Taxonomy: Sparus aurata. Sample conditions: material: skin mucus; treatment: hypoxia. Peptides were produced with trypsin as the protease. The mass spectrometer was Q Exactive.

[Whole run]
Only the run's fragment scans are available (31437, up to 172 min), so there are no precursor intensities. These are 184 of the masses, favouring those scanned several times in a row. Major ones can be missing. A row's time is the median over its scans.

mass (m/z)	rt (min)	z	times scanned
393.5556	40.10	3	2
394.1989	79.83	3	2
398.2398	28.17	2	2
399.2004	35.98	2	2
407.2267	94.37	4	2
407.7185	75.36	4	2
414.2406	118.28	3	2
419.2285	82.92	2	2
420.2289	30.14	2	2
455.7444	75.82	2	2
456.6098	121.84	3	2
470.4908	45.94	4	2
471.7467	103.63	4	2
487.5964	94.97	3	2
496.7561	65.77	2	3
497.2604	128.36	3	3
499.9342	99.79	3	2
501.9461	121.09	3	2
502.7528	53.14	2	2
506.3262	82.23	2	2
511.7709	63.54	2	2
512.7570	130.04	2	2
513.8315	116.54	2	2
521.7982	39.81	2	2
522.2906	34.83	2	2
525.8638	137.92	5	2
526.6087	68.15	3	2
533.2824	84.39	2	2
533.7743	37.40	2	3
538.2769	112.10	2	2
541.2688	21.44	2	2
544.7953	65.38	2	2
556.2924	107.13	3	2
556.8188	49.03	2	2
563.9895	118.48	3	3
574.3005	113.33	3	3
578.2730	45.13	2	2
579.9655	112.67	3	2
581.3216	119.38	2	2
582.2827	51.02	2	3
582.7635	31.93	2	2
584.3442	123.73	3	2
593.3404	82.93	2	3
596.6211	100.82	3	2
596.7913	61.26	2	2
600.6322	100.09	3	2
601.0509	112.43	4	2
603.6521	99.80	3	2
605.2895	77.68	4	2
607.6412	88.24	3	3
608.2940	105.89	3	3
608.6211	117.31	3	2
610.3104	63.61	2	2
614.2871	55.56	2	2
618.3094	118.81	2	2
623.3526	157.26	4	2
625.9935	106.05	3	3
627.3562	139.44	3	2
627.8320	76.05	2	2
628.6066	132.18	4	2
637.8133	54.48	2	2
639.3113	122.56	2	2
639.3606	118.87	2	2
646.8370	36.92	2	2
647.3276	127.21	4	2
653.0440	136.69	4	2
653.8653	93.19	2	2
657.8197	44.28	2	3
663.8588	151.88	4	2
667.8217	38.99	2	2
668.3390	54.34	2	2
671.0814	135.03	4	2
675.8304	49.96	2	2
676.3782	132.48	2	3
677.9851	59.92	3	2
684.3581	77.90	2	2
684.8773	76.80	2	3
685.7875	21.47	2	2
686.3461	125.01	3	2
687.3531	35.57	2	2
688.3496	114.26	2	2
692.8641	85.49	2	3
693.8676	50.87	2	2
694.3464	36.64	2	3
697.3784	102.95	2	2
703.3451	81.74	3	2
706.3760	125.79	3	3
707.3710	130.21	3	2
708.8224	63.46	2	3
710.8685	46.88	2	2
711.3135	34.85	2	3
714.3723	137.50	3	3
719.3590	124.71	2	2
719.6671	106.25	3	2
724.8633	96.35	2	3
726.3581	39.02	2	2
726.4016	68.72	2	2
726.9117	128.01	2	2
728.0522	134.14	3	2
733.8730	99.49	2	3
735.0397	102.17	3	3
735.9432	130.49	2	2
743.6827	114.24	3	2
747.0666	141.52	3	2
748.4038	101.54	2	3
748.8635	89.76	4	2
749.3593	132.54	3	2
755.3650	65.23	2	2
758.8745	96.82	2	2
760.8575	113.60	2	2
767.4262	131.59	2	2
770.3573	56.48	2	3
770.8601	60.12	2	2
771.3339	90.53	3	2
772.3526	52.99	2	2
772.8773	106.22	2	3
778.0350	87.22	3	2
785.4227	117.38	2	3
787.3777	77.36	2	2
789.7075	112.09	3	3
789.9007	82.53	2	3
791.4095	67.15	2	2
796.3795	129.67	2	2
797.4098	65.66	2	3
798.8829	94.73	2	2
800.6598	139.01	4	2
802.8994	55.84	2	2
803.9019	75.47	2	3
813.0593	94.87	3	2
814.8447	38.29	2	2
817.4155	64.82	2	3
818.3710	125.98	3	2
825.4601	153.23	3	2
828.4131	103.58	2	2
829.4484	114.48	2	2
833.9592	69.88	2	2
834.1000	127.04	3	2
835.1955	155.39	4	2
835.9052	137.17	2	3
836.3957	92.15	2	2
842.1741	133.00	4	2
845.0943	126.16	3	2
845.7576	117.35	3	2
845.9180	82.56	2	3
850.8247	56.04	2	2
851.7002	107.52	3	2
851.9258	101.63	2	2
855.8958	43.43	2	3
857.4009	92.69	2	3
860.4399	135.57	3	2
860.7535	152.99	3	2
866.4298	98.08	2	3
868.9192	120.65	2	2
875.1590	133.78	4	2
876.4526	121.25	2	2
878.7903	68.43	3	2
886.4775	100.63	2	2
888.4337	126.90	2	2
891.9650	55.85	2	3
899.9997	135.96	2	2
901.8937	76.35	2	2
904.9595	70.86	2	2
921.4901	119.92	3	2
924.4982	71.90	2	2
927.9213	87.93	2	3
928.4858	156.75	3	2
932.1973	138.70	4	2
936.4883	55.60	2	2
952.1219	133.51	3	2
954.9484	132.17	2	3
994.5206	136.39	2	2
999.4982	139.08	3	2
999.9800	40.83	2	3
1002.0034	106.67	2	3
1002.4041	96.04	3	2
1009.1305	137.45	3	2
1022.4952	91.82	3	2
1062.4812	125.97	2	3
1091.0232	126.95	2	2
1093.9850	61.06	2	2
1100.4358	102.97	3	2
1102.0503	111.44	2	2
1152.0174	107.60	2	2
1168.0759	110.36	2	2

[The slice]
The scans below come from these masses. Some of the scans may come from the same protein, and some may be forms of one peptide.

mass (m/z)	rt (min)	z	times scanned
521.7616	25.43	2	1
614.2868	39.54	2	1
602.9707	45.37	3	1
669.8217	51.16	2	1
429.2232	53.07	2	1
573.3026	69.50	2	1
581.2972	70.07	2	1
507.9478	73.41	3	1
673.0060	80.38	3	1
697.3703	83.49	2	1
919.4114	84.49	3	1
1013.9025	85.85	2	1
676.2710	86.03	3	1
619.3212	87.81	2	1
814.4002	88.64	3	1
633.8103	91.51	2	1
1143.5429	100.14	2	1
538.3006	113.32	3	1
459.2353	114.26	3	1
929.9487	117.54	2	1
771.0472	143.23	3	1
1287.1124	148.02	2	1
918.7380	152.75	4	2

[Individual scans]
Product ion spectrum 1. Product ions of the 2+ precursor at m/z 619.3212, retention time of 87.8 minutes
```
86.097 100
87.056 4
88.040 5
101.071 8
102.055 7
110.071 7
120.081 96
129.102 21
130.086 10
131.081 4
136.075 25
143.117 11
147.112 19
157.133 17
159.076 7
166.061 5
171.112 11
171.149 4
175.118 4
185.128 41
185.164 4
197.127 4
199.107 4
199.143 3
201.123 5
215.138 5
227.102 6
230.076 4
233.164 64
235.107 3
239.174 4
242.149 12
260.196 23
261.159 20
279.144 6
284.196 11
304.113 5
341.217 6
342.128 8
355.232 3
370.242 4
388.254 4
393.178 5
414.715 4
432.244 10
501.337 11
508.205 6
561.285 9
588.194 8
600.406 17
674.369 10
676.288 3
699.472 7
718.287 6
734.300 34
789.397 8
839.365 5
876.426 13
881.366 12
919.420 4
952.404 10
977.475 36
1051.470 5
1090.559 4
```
Matches:
- FLTSDIEGDIK (99%)
Protein: Glutathione peroxidase 1-like (GPX1, A0ACD6B6X8)
Labelled peaks:
147.112 y1
260.196 y2
432.244 y4
561.285 y5
674.369 y6
789.397 y7
876.426 y8
977.475 y9
1090.559 y10
261.159 b2
129.102 y1-H2O
130.086 y1-NH3
233.164 a2
197.127 internal-LT-H2O
215.138 internal-LT
304.113 internal-TSD
86.097 Imm-L/I
88.040 Imm-D
102.055 Imm-E
120.081 Imm-F
Probable second peptide in the scan: IAVAFPEDMDK [z=2] - b2 185.128, b3 284.196, b4 355.232, y3 393.178, y4 508.205, y6 734.300, y7 881.366, y8 952.404, y9 1051.470

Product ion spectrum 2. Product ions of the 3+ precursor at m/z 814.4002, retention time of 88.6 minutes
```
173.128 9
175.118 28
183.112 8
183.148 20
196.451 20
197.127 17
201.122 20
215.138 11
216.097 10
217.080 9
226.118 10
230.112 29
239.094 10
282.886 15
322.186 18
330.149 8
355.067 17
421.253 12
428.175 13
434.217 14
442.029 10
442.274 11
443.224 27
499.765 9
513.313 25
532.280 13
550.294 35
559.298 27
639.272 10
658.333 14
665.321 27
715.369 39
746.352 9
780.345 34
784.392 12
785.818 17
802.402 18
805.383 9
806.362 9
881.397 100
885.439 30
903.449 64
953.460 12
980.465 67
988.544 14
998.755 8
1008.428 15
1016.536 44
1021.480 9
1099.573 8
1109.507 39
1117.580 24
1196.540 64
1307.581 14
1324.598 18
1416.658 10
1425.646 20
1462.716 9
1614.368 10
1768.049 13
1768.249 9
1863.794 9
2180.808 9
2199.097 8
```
Matches:
- RVSVASDSTLTQSEVTDDEVFR (99%)
Protein: D-arabinitol 2-dehydrogenase [ribulose-forming] (zgc:113054, A0A671XCN7)
Labelled peaks:
175.118 y1
322.186 y2
421.253 y3
550.294 y4
665.321 y5
780.345 y6
881.397 y7
980.465 y8
1109.507 y9
1196.540 y10
1324.598 y11
1425.646 y12
442.274 b4
513.313 b5
715.369 b7
802.402 b8
903.449 b9
1016.536 b10
1117.580 b11
559.298 b11++
532.280 y4-H2O
1307.581 y11-NH3
784.392 b8-H2O
885.439 b9-H2O
443.224 b9-H2O++
499.765 b10-H2O++
1099.573 b11-H2O
988.544 a10
173.128 internal-VT-CO
183.112 internal-VT-H2O
197.127 internal-TL-H2O
201.122 internal-VT
215.138 internal-TL
216.097 internal-QS
217.080 internal-SE
230.112 internal-TQ

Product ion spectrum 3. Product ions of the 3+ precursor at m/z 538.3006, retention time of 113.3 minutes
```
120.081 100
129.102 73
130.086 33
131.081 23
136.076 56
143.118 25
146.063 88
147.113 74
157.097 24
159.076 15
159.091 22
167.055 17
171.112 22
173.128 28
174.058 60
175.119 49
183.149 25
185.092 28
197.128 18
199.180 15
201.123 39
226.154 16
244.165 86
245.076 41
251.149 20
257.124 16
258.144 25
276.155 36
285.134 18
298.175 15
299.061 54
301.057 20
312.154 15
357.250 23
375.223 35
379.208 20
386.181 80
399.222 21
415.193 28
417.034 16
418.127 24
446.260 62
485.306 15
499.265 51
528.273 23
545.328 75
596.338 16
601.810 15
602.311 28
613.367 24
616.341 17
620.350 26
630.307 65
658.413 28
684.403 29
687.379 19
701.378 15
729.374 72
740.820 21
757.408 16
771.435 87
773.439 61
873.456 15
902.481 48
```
Matches:
- TFHIMVISAQQLPK (99%)
Protein: Phosphoinositide phospholipase C (PLCD1, A0A671XE11)
Labelled peaks:
147.113 y1
244.165 y2
357.250 y3
485.306 y4
613.367 y5
684.403 y6
771.435 y7
386.181 b3
499.265 b4
630.307 b5
729.374 b6
129.102 y1-H2O
130.086 y1-NH3
226.154 y2-H2O
596.338 y5-NH3
602.311 a5
701.378 a6
415.193 internal-SAQQ
120.081 Imm-F

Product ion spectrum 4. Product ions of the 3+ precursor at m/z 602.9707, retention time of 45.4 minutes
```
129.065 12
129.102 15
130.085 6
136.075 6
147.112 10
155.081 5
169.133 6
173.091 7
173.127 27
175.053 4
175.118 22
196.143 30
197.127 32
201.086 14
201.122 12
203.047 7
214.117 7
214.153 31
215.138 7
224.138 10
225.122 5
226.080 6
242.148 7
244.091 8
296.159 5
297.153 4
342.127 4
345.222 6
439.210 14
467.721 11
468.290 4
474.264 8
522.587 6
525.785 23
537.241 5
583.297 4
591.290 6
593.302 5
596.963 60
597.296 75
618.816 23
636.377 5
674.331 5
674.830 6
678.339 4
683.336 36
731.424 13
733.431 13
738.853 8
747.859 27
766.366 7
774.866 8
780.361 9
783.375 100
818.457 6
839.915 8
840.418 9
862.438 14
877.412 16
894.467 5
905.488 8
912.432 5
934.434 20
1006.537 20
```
Matches:
- QIAEEADRKYEEVAR (99%)
Protein: Tropomyosin alpha-3 chain-like (LOC115581997, A0A671UX99)
Labelled peaks:
175.118 y1
345.222 y3
474.264 y4
766.366 y6
894.467 y7
525.785 y8++
583.297 y9++
618.816 y10++
683.336 y11++
747.859 y12++
783.375 y13++
522.587 y13+++
839.915 y14++
242.148 b2
674.331 y11-H2O++
738.853 y12-H2O++
774.866 y13-NH3++
224.138 b2-H2O
225.122 b2-NH3
296.159 b3-NH3
214.153 a2
596.963 precursor-H2O+++
597.296 precursor-NH3+++
173.091 internal-AE-CO
201.086 internal-AE
136.075 Imm-Y
674.830 y11-H2O++ iso1
840.418 y14++ iso1

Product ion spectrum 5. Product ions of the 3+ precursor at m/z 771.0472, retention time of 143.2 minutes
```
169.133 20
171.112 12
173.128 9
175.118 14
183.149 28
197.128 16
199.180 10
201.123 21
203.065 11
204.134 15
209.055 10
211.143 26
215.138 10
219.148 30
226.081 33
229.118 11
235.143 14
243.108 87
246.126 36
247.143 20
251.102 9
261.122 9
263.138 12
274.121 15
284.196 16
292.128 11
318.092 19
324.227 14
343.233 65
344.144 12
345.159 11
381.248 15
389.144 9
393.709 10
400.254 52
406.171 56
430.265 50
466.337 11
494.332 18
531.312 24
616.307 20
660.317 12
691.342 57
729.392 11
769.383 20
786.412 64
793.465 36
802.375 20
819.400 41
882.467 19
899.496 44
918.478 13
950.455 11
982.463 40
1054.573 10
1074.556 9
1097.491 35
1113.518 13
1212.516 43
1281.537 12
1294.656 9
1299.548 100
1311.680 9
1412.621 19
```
Matches:
- NQYPILGLLSDDYQC[+57.0215]TSPVK (99%)
Protein: POF1B helix-loop-helix domain-containing protein (pof1b, A0A671VT07)
Labelled peaks:
343.233 y3
430.265 y4
531.312 y5
691.342 y6
819.400 y7
982.463 y8
1097.491 y9
1212.516 y10
1299.548 y11
1412.621 y12
243.108 b2
406.171 b3
616.307 b5
729.392 b6
786.412 b7
899.496 b8
802.375 y7-NH3
1281.537 y11-H2O
226.081 b2-NH3
389.144 b3-NH3
769.383 b7-NH3
882.467 b8-NH3
169.133 internal-PV-CO
171.112 internal-LG
173.128 internal-LS-CO
183.149 internal-PI-CO
197.128 internal-PV
201.123 internal-LS
203.065 internal-SD
211.143 internal-PI
261.122 internal-YP
284.196 internal-ILG
292.128 internal-QY
318.092 internal-SDD
324.227 internal-PIL
381.248 internal-PILG
494.332 internal-PILGL

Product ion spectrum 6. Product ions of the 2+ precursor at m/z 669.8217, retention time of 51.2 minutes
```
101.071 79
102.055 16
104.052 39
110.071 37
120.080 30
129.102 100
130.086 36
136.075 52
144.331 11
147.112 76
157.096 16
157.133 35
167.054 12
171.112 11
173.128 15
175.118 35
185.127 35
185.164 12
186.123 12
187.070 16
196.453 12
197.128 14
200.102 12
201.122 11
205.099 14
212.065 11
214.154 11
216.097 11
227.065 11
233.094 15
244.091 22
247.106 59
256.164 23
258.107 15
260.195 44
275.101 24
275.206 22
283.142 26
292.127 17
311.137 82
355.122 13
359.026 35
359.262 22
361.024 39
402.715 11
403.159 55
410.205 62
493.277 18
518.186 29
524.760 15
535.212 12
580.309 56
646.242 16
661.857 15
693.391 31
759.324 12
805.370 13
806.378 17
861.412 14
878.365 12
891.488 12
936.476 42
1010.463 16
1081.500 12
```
Matches:
- [-17.0265]-QYQDQLSSMKK (99%)
Protein: POF1B helix-loop-helix domain-containing protein (pof1b, A0A671VT07)
Labelled peaks:
147.112 y1
275.206 y2
493.277 y4
580.309 y5
693.391 y6
936.476 y8
275.101 b2
403.159 b3
518.186 b4
646.242 b5
759.324 b6
129.102 y1-H2O
130.086 y1-NH3
402.715 y7-NH3++
247.106 a2
535.212 internal-YQDQ
101.071 Imm-Q
104.052 Imm-M
136.075 Imm-Y

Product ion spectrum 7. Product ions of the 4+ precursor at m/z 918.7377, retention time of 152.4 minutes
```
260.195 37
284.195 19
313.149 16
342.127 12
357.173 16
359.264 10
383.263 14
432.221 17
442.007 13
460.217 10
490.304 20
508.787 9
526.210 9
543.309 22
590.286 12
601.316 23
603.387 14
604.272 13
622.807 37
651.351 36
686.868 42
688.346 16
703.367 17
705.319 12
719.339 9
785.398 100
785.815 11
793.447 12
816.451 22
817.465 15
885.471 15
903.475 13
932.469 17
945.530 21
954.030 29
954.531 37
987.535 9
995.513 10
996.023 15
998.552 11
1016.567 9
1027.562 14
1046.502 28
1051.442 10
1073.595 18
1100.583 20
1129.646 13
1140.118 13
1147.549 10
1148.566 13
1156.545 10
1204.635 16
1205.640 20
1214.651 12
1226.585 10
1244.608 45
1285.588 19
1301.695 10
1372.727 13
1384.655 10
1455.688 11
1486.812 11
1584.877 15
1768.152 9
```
Matches:
- LMAHHLISILGDALVTKPLGDTMPTNFPSPEDLK (99%)
Protein: Phosphoinositide phospholipase C (PLCD1, A0A671XE11)
Labelled peaks:
260.195 y2
601.316 y5
688.346 y6
785.398 y7
932.469 y8
1046.502 y9
1147.549 y10
1244.608 y11
622.807 y11++
590.286 b5
703.367 b6
816.451 b7
903.475 b8
1016.567 b9
508.787 b9++
1129.646 b10
1301.695 b12
651.351 b12++
1372.727 b13
686.868 b13++
1584.877 b15
1214.651 b23++
995.513 b28+++
1226.585 y11-H2O
885.471 b8-H2O
998.552 b9-H2O
1140.118 b22-H2O++
1205.640 b23-H2O++
284.195 internal-ILG
313.149 internal-PTN
342.127 internal-PED
357.173 internal-LGDA
460.217 internal-PTNF
526.210 internal-PSPED

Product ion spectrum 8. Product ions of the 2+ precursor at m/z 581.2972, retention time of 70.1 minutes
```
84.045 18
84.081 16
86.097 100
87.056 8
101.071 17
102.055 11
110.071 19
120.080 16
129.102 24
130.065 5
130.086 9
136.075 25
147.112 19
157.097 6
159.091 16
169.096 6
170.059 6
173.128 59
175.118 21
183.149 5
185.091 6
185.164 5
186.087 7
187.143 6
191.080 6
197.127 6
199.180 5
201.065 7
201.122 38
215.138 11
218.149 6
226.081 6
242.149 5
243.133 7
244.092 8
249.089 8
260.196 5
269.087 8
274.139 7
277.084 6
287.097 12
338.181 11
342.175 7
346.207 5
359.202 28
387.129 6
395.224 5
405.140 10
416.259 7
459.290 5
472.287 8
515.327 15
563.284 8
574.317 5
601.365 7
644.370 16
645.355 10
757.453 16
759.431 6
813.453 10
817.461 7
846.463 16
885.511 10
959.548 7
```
Matches:
- M[+15.9949]EQLEVQLR (90%)
Protein: Tropomyosin alpha-3 chain-like (LOC115581997, A0A671UX99)
Labelled peaks:
175.118 y1
416.259 y3
515.327 y4
644.370 y5
757.453 y6
885.511 y7
277.084 b2
405.140 b3
387.129 b3-H2O
249.089 a2
84.045 Imm-E-H2O
86.097 Imm-L/I
101.071 Imm-Q
102.055 Imm-E

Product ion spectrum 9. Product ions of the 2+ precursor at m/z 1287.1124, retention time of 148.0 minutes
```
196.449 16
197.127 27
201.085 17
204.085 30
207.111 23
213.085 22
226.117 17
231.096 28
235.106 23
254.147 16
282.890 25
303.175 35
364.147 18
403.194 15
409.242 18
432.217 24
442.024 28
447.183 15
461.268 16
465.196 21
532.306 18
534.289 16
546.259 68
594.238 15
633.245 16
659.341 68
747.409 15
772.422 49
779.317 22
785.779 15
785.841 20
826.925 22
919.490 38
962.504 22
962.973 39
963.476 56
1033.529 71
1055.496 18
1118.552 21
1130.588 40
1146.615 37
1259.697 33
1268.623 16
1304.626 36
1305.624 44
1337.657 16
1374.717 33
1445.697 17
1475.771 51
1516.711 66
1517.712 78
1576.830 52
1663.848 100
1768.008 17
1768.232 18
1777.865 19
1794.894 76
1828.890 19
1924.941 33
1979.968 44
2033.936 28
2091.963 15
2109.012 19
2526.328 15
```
Matches:
- YAETEGQMSTTDLLNFLLNEQR (99%)
Protein: Phosphoinositide phospholipase C (PLCD1, A0A671XE11)
Labelled peaks:
303.175 y2
432.217 y3
546.259 y4
659.341 y5
772.422 y6
919.490 y7
1033.529 y8
1146.615 y9
1259.697 y10
1374.717 y11
1475.771 y12
1576.830 y13
1663.848 y14
1794.894 y15
1979.968 y17
2109.012 y18
235.106 b2
364.147 b3
465.196 b4
594.238 b5
779.317 b7
1777.865 y15-NH3
2091.963 y18-NH3
447.183 b4-H2O
633.245 b6-H2O
207.111 a2
201.085 internal-AE
213.085 internal-ET-H2O
231.096 internal-ET

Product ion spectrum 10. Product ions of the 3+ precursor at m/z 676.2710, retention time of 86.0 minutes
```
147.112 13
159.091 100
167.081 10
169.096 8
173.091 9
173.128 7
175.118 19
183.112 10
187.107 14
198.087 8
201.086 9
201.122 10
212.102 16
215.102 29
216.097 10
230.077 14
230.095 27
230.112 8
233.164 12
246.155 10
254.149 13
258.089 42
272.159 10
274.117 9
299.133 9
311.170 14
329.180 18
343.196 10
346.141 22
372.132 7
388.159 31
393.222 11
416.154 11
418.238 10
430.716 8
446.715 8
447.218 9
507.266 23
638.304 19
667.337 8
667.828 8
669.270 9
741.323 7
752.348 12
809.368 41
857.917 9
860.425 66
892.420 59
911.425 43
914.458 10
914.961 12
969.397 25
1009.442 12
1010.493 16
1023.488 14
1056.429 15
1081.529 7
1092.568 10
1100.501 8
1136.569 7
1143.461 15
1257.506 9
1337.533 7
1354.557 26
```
Matches:
- GGDWPC[+57.0215]PNSSC[+57.0215]GNMNFAR (99%)
Protein: TAF15 RNA polymerase II, TATA box binding protein (TBP)-associated factor (taf15, A0A671WAD5)
Labelled peaks:
175.118 y1
246.155 y2
393.222 y3
507.266 y4
638.304 y5
752.348 y6
809.368 y7
969.397 y8
1056.429 y9
1143.461 y10
1257.506 y11
1354.557 y12
230.077 b3
416.154 b4
1337.533 y12-NH3
669.270 y12-NH3++
388.159 a4
299.133 internal-PNS
372.132 internal-C[+57.0215]PN
159.091 Imm-W
Probable second peptide in the scan: LSAAVGLC[+57.0215]DTAFK [z=2] - y1 147.112, b2 201.122, b3 272.159, b4 343.196, y6 741.323, y8 911.425, y9 1010.493, y10 1081.529

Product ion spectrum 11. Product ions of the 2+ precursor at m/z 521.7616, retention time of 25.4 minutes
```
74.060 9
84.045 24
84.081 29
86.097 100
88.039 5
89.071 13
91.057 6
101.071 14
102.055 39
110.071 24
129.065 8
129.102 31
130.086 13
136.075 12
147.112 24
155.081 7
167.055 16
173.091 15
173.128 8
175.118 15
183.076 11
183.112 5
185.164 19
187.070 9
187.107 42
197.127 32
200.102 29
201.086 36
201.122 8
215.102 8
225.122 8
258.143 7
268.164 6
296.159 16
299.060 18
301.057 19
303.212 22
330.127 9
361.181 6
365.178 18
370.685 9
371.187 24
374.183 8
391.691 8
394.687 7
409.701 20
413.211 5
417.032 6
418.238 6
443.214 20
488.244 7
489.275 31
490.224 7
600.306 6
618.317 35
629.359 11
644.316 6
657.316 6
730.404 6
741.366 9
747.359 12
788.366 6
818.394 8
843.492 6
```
Matches:
- [-17.0265]-QIAEEADRK (99%)
Protein: Tropomyosin alpha-3 chain-like (LOC115581997, A0A671UX99)
Labelled peaks:
147.112 y1
303.212 y2
418.238 y3
489.275 y4
618.317 y5
747.359 y6
374.183 y6++
818.394 y7
409.701 y7++
225.122 b2
296.159 b3
129.102 y1-H2O
130.086 y1-NH3
600.306 y5-H2O
365.178 y6-H2O++
84.045 a1
197.127 a2
268.164 a3
330.127 internal-AEE
443.214 internal-IAEE
84.081 Imm-K-NH3
86.097 Imm-L/I
88.039 Imm-D
101.071 Imm-Q
102.055 Imm-E

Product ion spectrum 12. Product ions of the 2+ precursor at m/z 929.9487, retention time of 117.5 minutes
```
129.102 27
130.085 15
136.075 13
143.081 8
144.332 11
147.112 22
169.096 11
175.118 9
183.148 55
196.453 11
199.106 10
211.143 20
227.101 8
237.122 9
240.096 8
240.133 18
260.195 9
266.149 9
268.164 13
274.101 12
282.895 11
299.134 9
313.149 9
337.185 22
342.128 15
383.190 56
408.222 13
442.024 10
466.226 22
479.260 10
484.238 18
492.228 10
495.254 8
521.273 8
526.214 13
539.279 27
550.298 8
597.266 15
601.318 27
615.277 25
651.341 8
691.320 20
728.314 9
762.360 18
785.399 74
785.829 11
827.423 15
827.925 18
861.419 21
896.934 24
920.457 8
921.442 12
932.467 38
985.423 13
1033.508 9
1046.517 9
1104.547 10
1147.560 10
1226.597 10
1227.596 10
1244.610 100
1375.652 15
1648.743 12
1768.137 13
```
Compared with scan 7, this peptide measures about 1813.04 Da lighter. Recurring here: that scan's y2, y5, y7, y8, y9, y10 and y11.
Matches:
- PLGDTMPTNFPSPEDLK (99%)
Protein: Phosphoinositide phospholipase C (PLCD1, A0A671XE11)
Labelled peaks:
147.112 y1
260.195 y2
601.318 y5
785.399 y7
932.467 y8
1046.517 y9
1147.560 y10
1244.610 y11
1375.652 y12
1648.743 y15
211.143 b2
268.164 b3
383.190 b4
484.238 b5
615.277 b6
129.102 y1-H2O
130.085 y1-NH3
1226.597 y11-H2O
466.226 b5-H2O
597.266 b6-H2O
183.148 a2
199.106 internal-PT
227.101 internal-PE
274.101 internal-GDT
313.149 internal-PTN
342.128 internal-PED
526.214 internal-PSPED
1227.596 y11-H2O iso1

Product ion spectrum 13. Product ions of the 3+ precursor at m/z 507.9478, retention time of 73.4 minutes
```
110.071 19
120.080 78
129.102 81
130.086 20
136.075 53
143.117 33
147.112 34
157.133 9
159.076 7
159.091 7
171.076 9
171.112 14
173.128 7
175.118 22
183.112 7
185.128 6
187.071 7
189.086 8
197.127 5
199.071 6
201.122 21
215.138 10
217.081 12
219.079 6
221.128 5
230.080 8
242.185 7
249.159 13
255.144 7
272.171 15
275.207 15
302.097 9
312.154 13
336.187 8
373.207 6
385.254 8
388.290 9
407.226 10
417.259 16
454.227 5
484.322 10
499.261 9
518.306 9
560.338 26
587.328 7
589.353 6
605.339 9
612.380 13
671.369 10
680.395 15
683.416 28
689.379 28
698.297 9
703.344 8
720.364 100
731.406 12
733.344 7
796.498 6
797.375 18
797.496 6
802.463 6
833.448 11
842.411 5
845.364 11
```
Matches:
- RFLTSDIEGDIKK (99%)
Protein: Glutathione peroxidase 1-like (GPX1, A0ACD6B6X8)
Labelled peaks:
147.112 y1
275.207 y2
388.290 y3
560.338 y5
689.379 y6
802.463 y7
417.259 b3
518.306 b4
605.339 b5
720.364 b6
833.448 b7
129.102 y1-H2O
130.086 y1-NH3
671.369 y6-H2O
336.187 y6-H2O++
587.328 b5-H2O
703.344 b6-NH3
302.097 internal-EGD
120.080 Imm-F

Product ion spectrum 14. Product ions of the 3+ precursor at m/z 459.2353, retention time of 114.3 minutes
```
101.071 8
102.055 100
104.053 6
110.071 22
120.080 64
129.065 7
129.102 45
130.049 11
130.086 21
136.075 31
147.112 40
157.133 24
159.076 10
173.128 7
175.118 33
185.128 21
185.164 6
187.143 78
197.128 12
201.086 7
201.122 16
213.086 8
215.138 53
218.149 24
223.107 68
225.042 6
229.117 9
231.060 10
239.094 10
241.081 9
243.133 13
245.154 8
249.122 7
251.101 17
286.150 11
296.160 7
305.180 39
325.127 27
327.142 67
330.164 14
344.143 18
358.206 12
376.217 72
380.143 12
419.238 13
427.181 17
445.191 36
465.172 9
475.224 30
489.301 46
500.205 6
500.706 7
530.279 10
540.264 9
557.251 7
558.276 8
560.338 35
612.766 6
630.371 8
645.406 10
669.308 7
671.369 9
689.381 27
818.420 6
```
Matches:
- TIDDLEEALASAK (99%)
Protein: Tropomyosin alpha-3 chain-like (LOC115581997, A0A671UX99)
Labelled peaks:
147.112 y1
218.149 y2
305.180 y3
376.217 y4
489.301 y5
245.154 y5++
560.338 y6
689.381 y7
818.420 y8
215.138 b2
330.164 b3
445.191 b4
558.276 b5
129.102 y1-H2O
130.086 y1-NH3
201.122 y2-NH3
358.206 y4-H2O
671.369 y7-H2O
197.128 b2-H2O
427.181 b4-H2O
540.264 b5-H2O
669.308 b6-H2O
187.143 a2
530.279 a5
157.133 internal-AL-CO
159.076 internal-AS
185.128 internal-AL
201.086 internal-EA
229.117 internal-ID
231.060 internal-DD
243.133 internal-LE
344.143 internal-IDD
102.055 Imm-E

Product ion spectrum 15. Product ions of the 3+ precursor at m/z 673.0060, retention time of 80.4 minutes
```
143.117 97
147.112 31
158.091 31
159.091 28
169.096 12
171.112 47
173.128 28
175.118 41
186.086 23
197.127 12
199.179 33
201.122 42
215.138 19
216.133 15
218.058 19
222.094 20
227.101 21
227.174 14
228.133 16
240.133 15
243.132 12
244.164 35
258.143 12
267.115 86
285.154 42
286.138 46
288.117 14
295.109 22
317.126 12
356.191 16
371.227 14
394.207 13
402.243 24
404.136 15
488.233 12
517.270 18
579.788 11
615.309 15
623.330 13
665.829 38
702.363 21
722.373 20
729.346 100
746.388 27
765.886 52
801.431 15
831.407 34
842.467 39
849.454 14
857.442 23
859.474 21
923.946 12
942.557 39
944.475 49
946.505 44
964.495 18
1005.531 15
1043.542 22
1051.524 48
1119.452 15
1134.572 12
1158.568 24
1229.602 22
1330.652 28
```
Matches:
- GINAMSITADVSKPDDVQR (99%)
Protein: D-arabinitol 2-dehydrogenase [ribulose-forming] (zgc:113054, A0A671XCN7)
Labelled peaks:
175.118 y1
402.243 y3
517.270 y4
729.346 y6
857.442 y7
944.475 y8
1043.542 y9
1158.568 y10
579.788 y10++
1229.602 y11
615.309 y11++
1330.652 y12
665.829 y12++
722.373 y13++
765.886 y14++
831.407 y15++
923.946 y17++
171.112 b2
285.154 b3
356.191 b4
158.091 y1-NH3
143.117 a2
173.128 internal-SI-CO
186.086 internal-NA
197.127 internal-IT-H2O
201.122 internal-SI
215.138 internal-IT
216.133 internal-SK
228.133 internal-IN
286.138 internal-ADV
288.117 internal-TAD
317.126 internal-NAM

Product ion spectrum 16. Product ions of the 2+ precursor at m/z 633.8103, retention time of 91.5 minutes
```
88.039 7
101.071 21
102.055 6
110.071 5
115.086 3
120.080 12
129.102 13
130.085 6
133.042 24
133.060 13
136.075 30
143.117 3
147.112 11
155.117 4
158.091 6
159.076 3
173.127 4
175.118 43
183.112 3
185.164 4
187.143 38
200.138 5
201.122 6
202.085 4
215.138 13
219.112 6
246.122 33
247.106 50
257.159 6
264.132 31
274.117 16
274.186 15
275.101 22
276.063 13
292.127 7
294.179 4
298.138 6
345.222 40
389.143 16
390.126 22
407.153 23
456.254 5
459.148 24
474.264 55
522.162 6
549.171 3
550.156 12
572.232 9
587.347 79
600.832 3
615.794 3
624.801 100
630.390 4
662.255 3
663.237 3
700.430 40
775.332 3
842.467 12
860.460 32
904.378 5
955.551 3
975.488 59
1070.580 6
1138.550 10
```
Matches:
- QYDC[+57.0215]LLEAVR (99%)
Protein: POF1B helix-loop-helix domain-containing protein (pof1b, A0A671VT07)
Labelled peaks:
175.118 y1
274.186 y2
345.222 y3
474.264 y4
587.347 y5
294.179 y5++
700.430 y6
860.460 y7
975.488 y8
1138.550 y9
292.127 b2
407.153 b3
158.091 y1-NH3
257.159 y2-NH3
456.254 y4-H2O
274.117 b2-H2O
275.101 b2-NH3
389.143 b3-H2O
390.126 b3-NH3
549.171 b4-H2O
550.156 b4-NH3
662.255 b5-H2O
663.237 b5-NH3
775.332 b6-H2O
904.378 b7-H2O
101.071 a1
264.132 a2
624.801 precursor-H2O++
276.063 internal-DC[+57.0215]
88.039 Imm-D
102.055 Imm-E
133.042 Imm-C(cam)
136.075 Imm-Y

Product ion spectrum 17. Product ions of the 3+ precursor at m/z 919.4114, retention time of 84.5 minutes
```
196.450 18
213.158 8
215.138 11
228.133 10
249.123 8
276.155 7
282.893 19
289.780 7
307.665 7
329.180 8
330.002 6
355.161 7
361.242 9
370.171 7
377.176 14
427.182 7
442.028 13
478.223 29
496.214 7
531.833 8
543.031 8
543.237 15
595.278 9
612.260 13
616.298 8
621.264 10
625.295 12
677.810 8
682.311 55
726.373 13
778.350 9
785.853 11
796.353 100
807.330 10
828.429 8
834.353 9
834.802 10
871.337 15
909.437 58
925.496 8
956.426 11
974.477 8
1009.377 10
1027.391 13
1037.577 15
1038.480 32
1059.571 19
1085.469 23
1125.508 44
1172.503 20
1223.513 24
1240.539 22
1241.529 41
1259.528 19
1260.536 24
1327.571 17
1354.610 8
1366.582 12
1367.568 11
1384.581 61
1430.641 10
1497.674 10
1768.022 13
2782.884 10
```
Matches:
- TISSSHIDDESSLGSDSEINGFTSDR (99%)
Protein: TBC1 domain family member 10A (TBC1D10A, A0A671UP66)
Labelled peaks:
377.176 y3
478.223 y4
625.295 y5
682.311 y6
796.353 y7
909.437 y8
1038.480 y9
1125.508 y10
1240.539 y11
1327.571 y12
1384.581 y13
1497.674 y14
215.138 b2
726.373 b7
956.426 b9
1085.469 b10
543.237 b10++
1172.503 b11
1259.528 b12
778.350 y7-H2O
1223.513 y11-NH3
612.260 y11-NH3++
1366.582 y13-H2O
1367.568 y13-NH3
595.278 b6-H2O
1241.529 b12-H2O
621.264 b12-H2O++
1354.610 b13-H2O
677.810 b13-H2O++
228.133 internal-IN
249.123 internal-FT
1260.536 b12 iso1

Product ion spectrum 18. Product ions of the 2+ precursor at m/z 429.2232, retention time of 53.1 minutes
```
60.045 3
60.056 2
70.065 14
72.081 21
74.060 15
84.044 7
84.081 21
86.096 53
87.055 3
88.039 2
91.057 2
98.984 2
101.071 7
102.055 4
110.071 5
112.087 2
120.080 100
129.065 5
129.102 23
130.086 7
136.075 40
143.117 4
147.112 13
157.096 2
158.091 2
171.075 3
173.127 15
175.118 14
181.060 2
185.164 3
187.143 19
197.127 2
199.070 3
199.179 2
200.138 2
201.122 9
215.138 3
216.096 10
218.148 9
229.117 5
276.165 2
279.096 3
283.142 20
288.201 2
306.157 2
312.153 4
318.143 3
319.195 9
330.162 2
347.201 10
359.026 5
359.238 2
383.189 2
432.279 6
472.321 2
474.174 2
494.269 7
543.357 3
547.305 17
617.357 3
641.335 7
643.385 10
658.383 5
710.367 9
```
Matches:
- FYDLTAK (99%)
Protein: Glutathione peroxidase 1-like (GPX1, A0ACD6B6X8)
Labelled peaks:
147.112 y1
218.148 y2
319.195 y3
432.279 y4
547.305 y5
710.367 y6
129.102 y1-H2O
130.086 y1-NH3
200.138 y2-H2O
201.122 y2-NH3
283.142 a2
187.143 internal-LT-CO
197.127 internal-LT-H2O
215.138 internal-LT
229.117 internal-DL
279.096 internal-YD
312.153 internal-DLT-H2O
330.162 internal-DLT
74.060 Imm-T
84.081 Imm-K-NH3
86.096 Imm-L/I
88.039 Imm-D
120.080 Imm-F
136.075 Imm-Y

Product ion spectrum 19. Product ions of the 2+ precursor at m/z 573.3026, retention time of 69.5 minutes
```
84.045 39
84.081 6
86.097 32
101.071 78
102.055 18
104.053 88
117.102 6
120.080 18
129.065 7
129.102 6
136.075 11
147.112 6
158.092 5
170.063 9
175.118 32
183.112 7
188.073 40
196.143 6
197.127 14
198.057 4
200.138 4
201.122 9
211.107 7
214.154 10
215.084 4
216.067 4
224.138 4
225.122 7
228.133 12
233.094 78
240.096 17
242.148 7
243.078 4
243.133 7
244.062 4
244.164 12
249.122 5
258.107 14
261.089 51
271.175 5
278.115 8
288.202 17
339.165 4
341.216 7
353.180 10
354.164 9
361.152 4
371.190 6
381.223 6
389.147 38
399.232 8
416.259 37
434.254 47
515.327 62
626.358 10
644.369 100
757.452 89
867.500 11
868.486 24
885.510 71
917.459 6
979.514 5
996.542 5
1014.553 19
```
Against scan 8, the neutral mass is about 15.99 Da lighter. The peaks in common include scan 8's y1, y3, y4, y5, y6 and y7. Shifted by that mass: that scan's b2 to 261.089, b3 to 389.147.
Matches:
- MEQLEVQLR (99%)
Protein: Tropomyosin alpha-3 chain-like (LOC115581997, A0A671UX99)
Labelled peaks:
175.118 y1
288.202 y2
416.259 y3
515.327 y4
644.369 y5
757.452 y6
885.510 y7
1014.553 y8
261.089 b2
389.147 b3
158.092 y1-NH3
271.175 y2-NH3
399.232 y3-NH3
626.358 y5-H2O
867.500 y7-H2O
868.486 y7-NH3
434.254 y7-H2O++
996.542 y8-H2O
243.078 b2-H2O
233.094 a2
361.152 a3
200.138 internal-VQ-CO
214.154 internal-QL-CO
225.122 internal-LE-H2O
228.133 internal-VQ
240.096 internal-EQ-H2O
242.148 internal-QL
243.133 internal-LE
258.107 internal-EQ
341.216 internal-VQL
353.180 internal-EQL-H2O
371.190 internal-EQL
84.045 Imm-E-H2O
86.097 Imm-L/I
101.071 Imm-Q
102.055 Imm-E
104.053 Imm-M

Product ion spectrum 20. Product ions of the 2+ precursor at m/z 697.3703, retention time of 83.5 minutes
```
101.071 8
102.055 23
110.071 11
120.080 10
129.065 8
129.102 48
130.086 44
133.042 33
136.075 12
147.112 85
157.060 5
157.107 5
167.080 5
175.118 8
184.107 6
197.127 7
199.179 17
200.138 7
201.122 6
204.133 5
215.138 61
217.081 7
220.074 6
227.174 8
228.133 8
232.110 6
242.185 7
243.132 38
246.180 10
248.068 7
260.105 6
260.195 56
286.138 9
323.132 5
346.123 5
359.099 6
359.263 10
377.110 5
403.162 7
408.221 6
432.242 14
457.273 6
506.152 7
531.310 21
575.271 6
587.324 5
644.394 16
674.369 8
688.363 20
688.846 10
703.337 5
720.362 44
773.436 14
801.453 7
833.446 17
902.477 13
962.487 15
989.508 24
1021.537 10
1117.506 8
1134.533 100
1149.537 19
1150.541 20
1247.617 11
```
Compared with scan 13, the neutral mass is about 128.10 Da lighter. The peaks in common include that scan's b6, b7 and y1. Moved by the same mass: scan 13's y3 to 260.195 (y2 here), y5 to 432.242 (y4 here), y7 to 674.369 (y6 here).
Matches:
- RFLTSDIEGDIK (90%)
Protein: Glutathione peroxidase 1-like (GPX1, A0ACD6B6X8)
Labelled peaks:
147.112 y1
260.195 y2
432.242 y4
674.369 y6
720.362 b6
833.446 b7
962.487 b8
1134.533 b10
1247.617 b11
129.102 y1-H2O
130.086 y1-NH3
242.185 y2-H2O
587.324 b5-H2O
703.337 b6-NH3
408.221 b7-H2O++
1117.506 b10-NH3
688.363 precursor-H2O++
688.846 precursor-NH3++
197.127 internal-LT-H2O
215.138 internal-LT
243.132 internal-IE
286.138 internal-GDI
102.055 Imm-E
120.080 Imm-F

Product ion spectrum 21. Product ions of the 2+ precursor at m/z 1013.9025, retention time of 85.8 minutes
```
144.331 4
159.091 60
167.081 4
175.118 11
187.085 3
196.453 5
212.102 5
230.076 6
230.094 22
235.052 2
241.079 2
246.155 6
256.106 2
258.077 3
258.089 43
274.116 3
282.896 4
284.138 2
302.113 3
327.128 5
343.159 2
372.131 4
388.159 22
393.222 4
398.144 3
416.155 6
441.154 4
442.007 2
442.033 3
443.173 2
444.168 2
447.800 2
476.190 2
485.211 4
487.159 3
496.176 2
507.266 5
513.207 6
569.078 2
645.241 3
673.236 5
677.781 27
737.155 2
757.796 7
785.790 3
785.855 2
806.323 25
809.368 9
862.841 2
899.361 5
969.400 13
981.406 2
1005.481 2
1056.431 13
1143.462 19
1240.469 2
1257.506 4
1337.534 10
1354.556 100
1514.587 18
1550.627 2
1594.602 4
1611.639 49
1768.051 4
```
The same neutral mass as scan 10, at another charge and at about the same time. The peaks in common include scan 10's y3, y4, y7, y8, y9, y10, y11 and y12.
Matches:
- GGDWPC[+57.0215]PNSSC[+57.0215]GNMNFAR (99%)
Protein: TAF15 RNA polymerase II, TATA box binding protein (TBP)-associated factor (taf15, A0A671WAD5)
Labelled peaks:
175.118 y1
246.155 y2
393.222 y3
507.266 y4
809.368 y7
969.400 y8
1056.431 y9
1143.462 y10
1257.506 y11
1354.556 y12
677.781 y12++
1514.587 y13
757.796 y13++
1611.639 y14
806.323 y14++
899.361 y15++
230.076 b3
416.155 b4
513.207 b5
673.236 b6
1240.469 y11-NH3
1337.534 y12-NH3
1594.602 y14-NH3
398.144 b4-H2O
388.159 a4
485.211 a5
645.241 a6
212.102 internal-PN
230.094 internal-PC[+57.0215]-CO
258.089 internal-PC[+57.0215]
274.116 internal-DW-CO
284.138 internal-WP
302.113 internal-DW
372.131 internal-C[+57.0215]PN
444.168 internal-WPC[+57.0215]
159.091 Imm-W

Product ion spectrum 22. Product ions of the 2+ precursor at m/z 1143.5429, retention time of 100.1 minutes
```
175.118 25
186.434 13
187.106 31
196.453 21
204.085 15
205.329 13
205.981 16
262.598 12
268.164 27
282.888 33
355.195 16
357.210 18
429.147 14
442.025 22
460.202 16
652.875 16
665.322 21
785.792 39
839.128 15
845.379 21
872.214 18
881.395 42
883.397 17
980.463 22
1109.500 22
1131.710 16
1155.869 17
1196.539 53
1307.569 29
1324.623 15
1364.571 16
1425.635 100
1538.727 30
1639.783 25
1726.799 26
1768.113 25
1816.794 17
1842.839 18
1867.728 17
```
Matches:
- VSVASDSTLTQSEVTDDEVFR as its M+1 isotope (99%)
Protein: D-arabinitol 2-dehydrogenase [ribulose-forming] (zgc:113054, A0A671XCN7)
Labelled peaks:
175.118 y1
665.322 y5
881.395 y7
980.463 y8
1109.500 y9
1196.539 y10
1425.635 y12
1538.727 y13
1639.783 y14
1726.799 y15
187.106 b2
357.210 b4
1307.569 y11-NH3
268.164 b3-H2O

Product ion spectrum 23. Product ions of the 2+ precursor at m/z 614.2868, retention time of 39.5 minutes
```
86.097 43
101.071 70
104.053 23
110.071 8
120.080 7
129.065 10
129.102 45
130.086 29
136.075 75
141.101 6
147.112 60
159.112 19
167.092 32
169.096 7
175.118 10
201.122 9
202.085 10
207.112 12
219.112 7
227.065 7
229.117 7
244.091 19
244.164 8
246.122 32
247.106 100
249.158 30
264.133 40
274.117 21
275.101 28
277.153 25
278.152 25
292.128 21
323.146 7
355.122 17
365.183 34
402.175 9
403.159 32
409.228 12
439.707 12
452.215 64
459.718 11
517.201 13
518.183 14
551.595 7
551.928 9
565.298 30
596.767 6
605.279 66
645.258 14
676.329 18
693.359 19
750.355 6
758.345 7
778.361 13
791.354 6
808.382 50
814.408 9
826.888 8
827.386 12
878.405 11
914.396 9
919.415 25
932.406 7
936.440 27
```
Matches:
- QYQDQLSSMK (99%)
Protein: POF1B helix-loop-helix domain-containing protein (pof1b, A0A671VT07)
Labelled peaks:
147.112 y1
278.152 y2
365.183 y3
452.215 y4
565.298 y5
693.359 y6
808.382 y7
936.440 y8
292.128 b2
129.102 y1-H2O
130.086 y1-NH3
676.329 y6-NH3
791.354 y7-NH3
919.415 y8-NH3
459.718 y8-H2O++
274.117 b2-H2O
275.101 b2-NH3
402.175 b3-H2O
403.159 b3-NH3
517.201 b4-H2O
518.183 b4-NH3
645.258 b5-H2O
758.345 b6-H2O
932.406 b8-H2O
101.071 a1
264.133 a2
605.279 precursor-H2O++
201.122 internal-LS
244.091 internal-QD
86.097 Imm-L/I
104.053 Imm-M
136.075 Imm-Y

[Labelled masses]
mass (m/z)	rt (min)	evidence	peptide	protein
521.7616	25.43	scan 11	[-17.0265]-QIAEEADRK	Tropomyosin alpha-3 chain-like (A0A671UX99)
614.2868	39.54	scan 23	QYQDQLSSMK	pof1b
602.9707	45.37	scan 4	QIAEEADRKYEEVAR	Tropomyosin alpha-3 chain-like (A0A671UX99)
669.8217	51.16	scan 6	[-17.0265]-QYQDQLSSMKK	pof1b
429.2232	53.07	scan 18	FYDLTAK	GPX1
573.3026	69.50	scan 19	MEQLEVQLR	Tropomyosin alpha-3 chain-like (A0A671UX99)
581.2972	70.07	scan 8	M[+15.9949]EQLEVQLR	Tropomyosin alpha-3 chain-like (A0A671UX99)
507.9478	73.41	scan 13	RFLTSDIEGDIKK	GPX1
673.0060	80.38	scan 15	GINAMSITADVSKPDDVQR	D-arabinitol 2-dehydrogenase [ribulose-forming] (A0A671XCN7)
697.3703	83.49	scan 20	RFLTSDIEGDIK	GPX1
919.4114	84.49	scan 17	TISSSHIDDESSLGSDSEINGFTSDR	TBC1D10A
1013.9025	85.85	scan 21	GGDWPC[+57.0215]PNSSC[+57.0215]GNMNFAR	taf15
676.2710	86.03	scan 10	GGDWPC[+57.0215]PNSSC[+57.0215]GNMNFAR	taf15
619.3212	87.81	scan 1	FLTSDIEGDIK	GPX1
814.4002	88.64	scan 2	RVSVASDSTLTQSEVTDDEVFR	D-arabinitol 2-dehydrogenase [ribulose-forming] (A0A671XCN7)
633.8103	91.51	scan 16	QYDC[+57.0215]LLEAVR	pof1b
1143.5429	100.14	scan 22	VSVASDSTLTQSEVTDDEVFR as its M+1 isotope	D-arabinitol 2-dehydrogenase [ribulose-forming] (A0A671XCN7)
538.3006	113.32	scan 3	TFHIMVISAQQLPK	PLCD1
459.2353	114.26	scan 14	TIDDLEEALASAK	Tropomyosin alpha-3 chain-like (A0A671UX99)
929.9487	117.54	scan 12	PLGDTMPTNFPSPEDLK	PLCD1
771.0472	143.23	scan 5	NQYPILGLLSDDYQC[+57.0215]TSPVK	pof1b
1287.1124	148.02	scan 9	YAETEGQMSTTDLLNFLLNEQR	PLCD1
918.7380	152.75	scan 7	LMAHHLISILGDALVTKPLGDTMPTNFPSPEDLK	PLCD1

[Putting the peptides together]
- Scans 1, 13, 18 and 20: 4 peptides of Glutathione peroxidase 1-like (GPX1, A0ACD6B6X8). These scans cover residues 4-10 and 169-181 of its 187 residues.
- Scans 2, 15 and 22: 3 peptides of D-arabinitol 2-dehydrogenase [ribulose-forming] (zgc:113054, A0A671XCN7). These scans cover residues 270-291 and 354-372 of its 551 residues.
- Scans 3, 7, 9 and 12: 4 peptides of Phosphoinositide phospholipase C (PLCD1, A0A671XE11). These scans cover residues 247-268, 425-458 and 655-668 of its 784 residues.
- Scans 4, 8, 11, 14 and 19: 4 peptides of Tropomyosin alpha-3 chain-like (LOC115581997, A0A671UX99). These scans cover residues 106-114, 118-132 and 217-229 of its 249 residues.
- Scans 5, 6, 16 and 23: 4 peptides of POF1B helix-loop-helix domain-containing protein (pof1b, A0A671VT07). These scans cover residues 125-134, 212-222 and 306-325 of its 348 residues.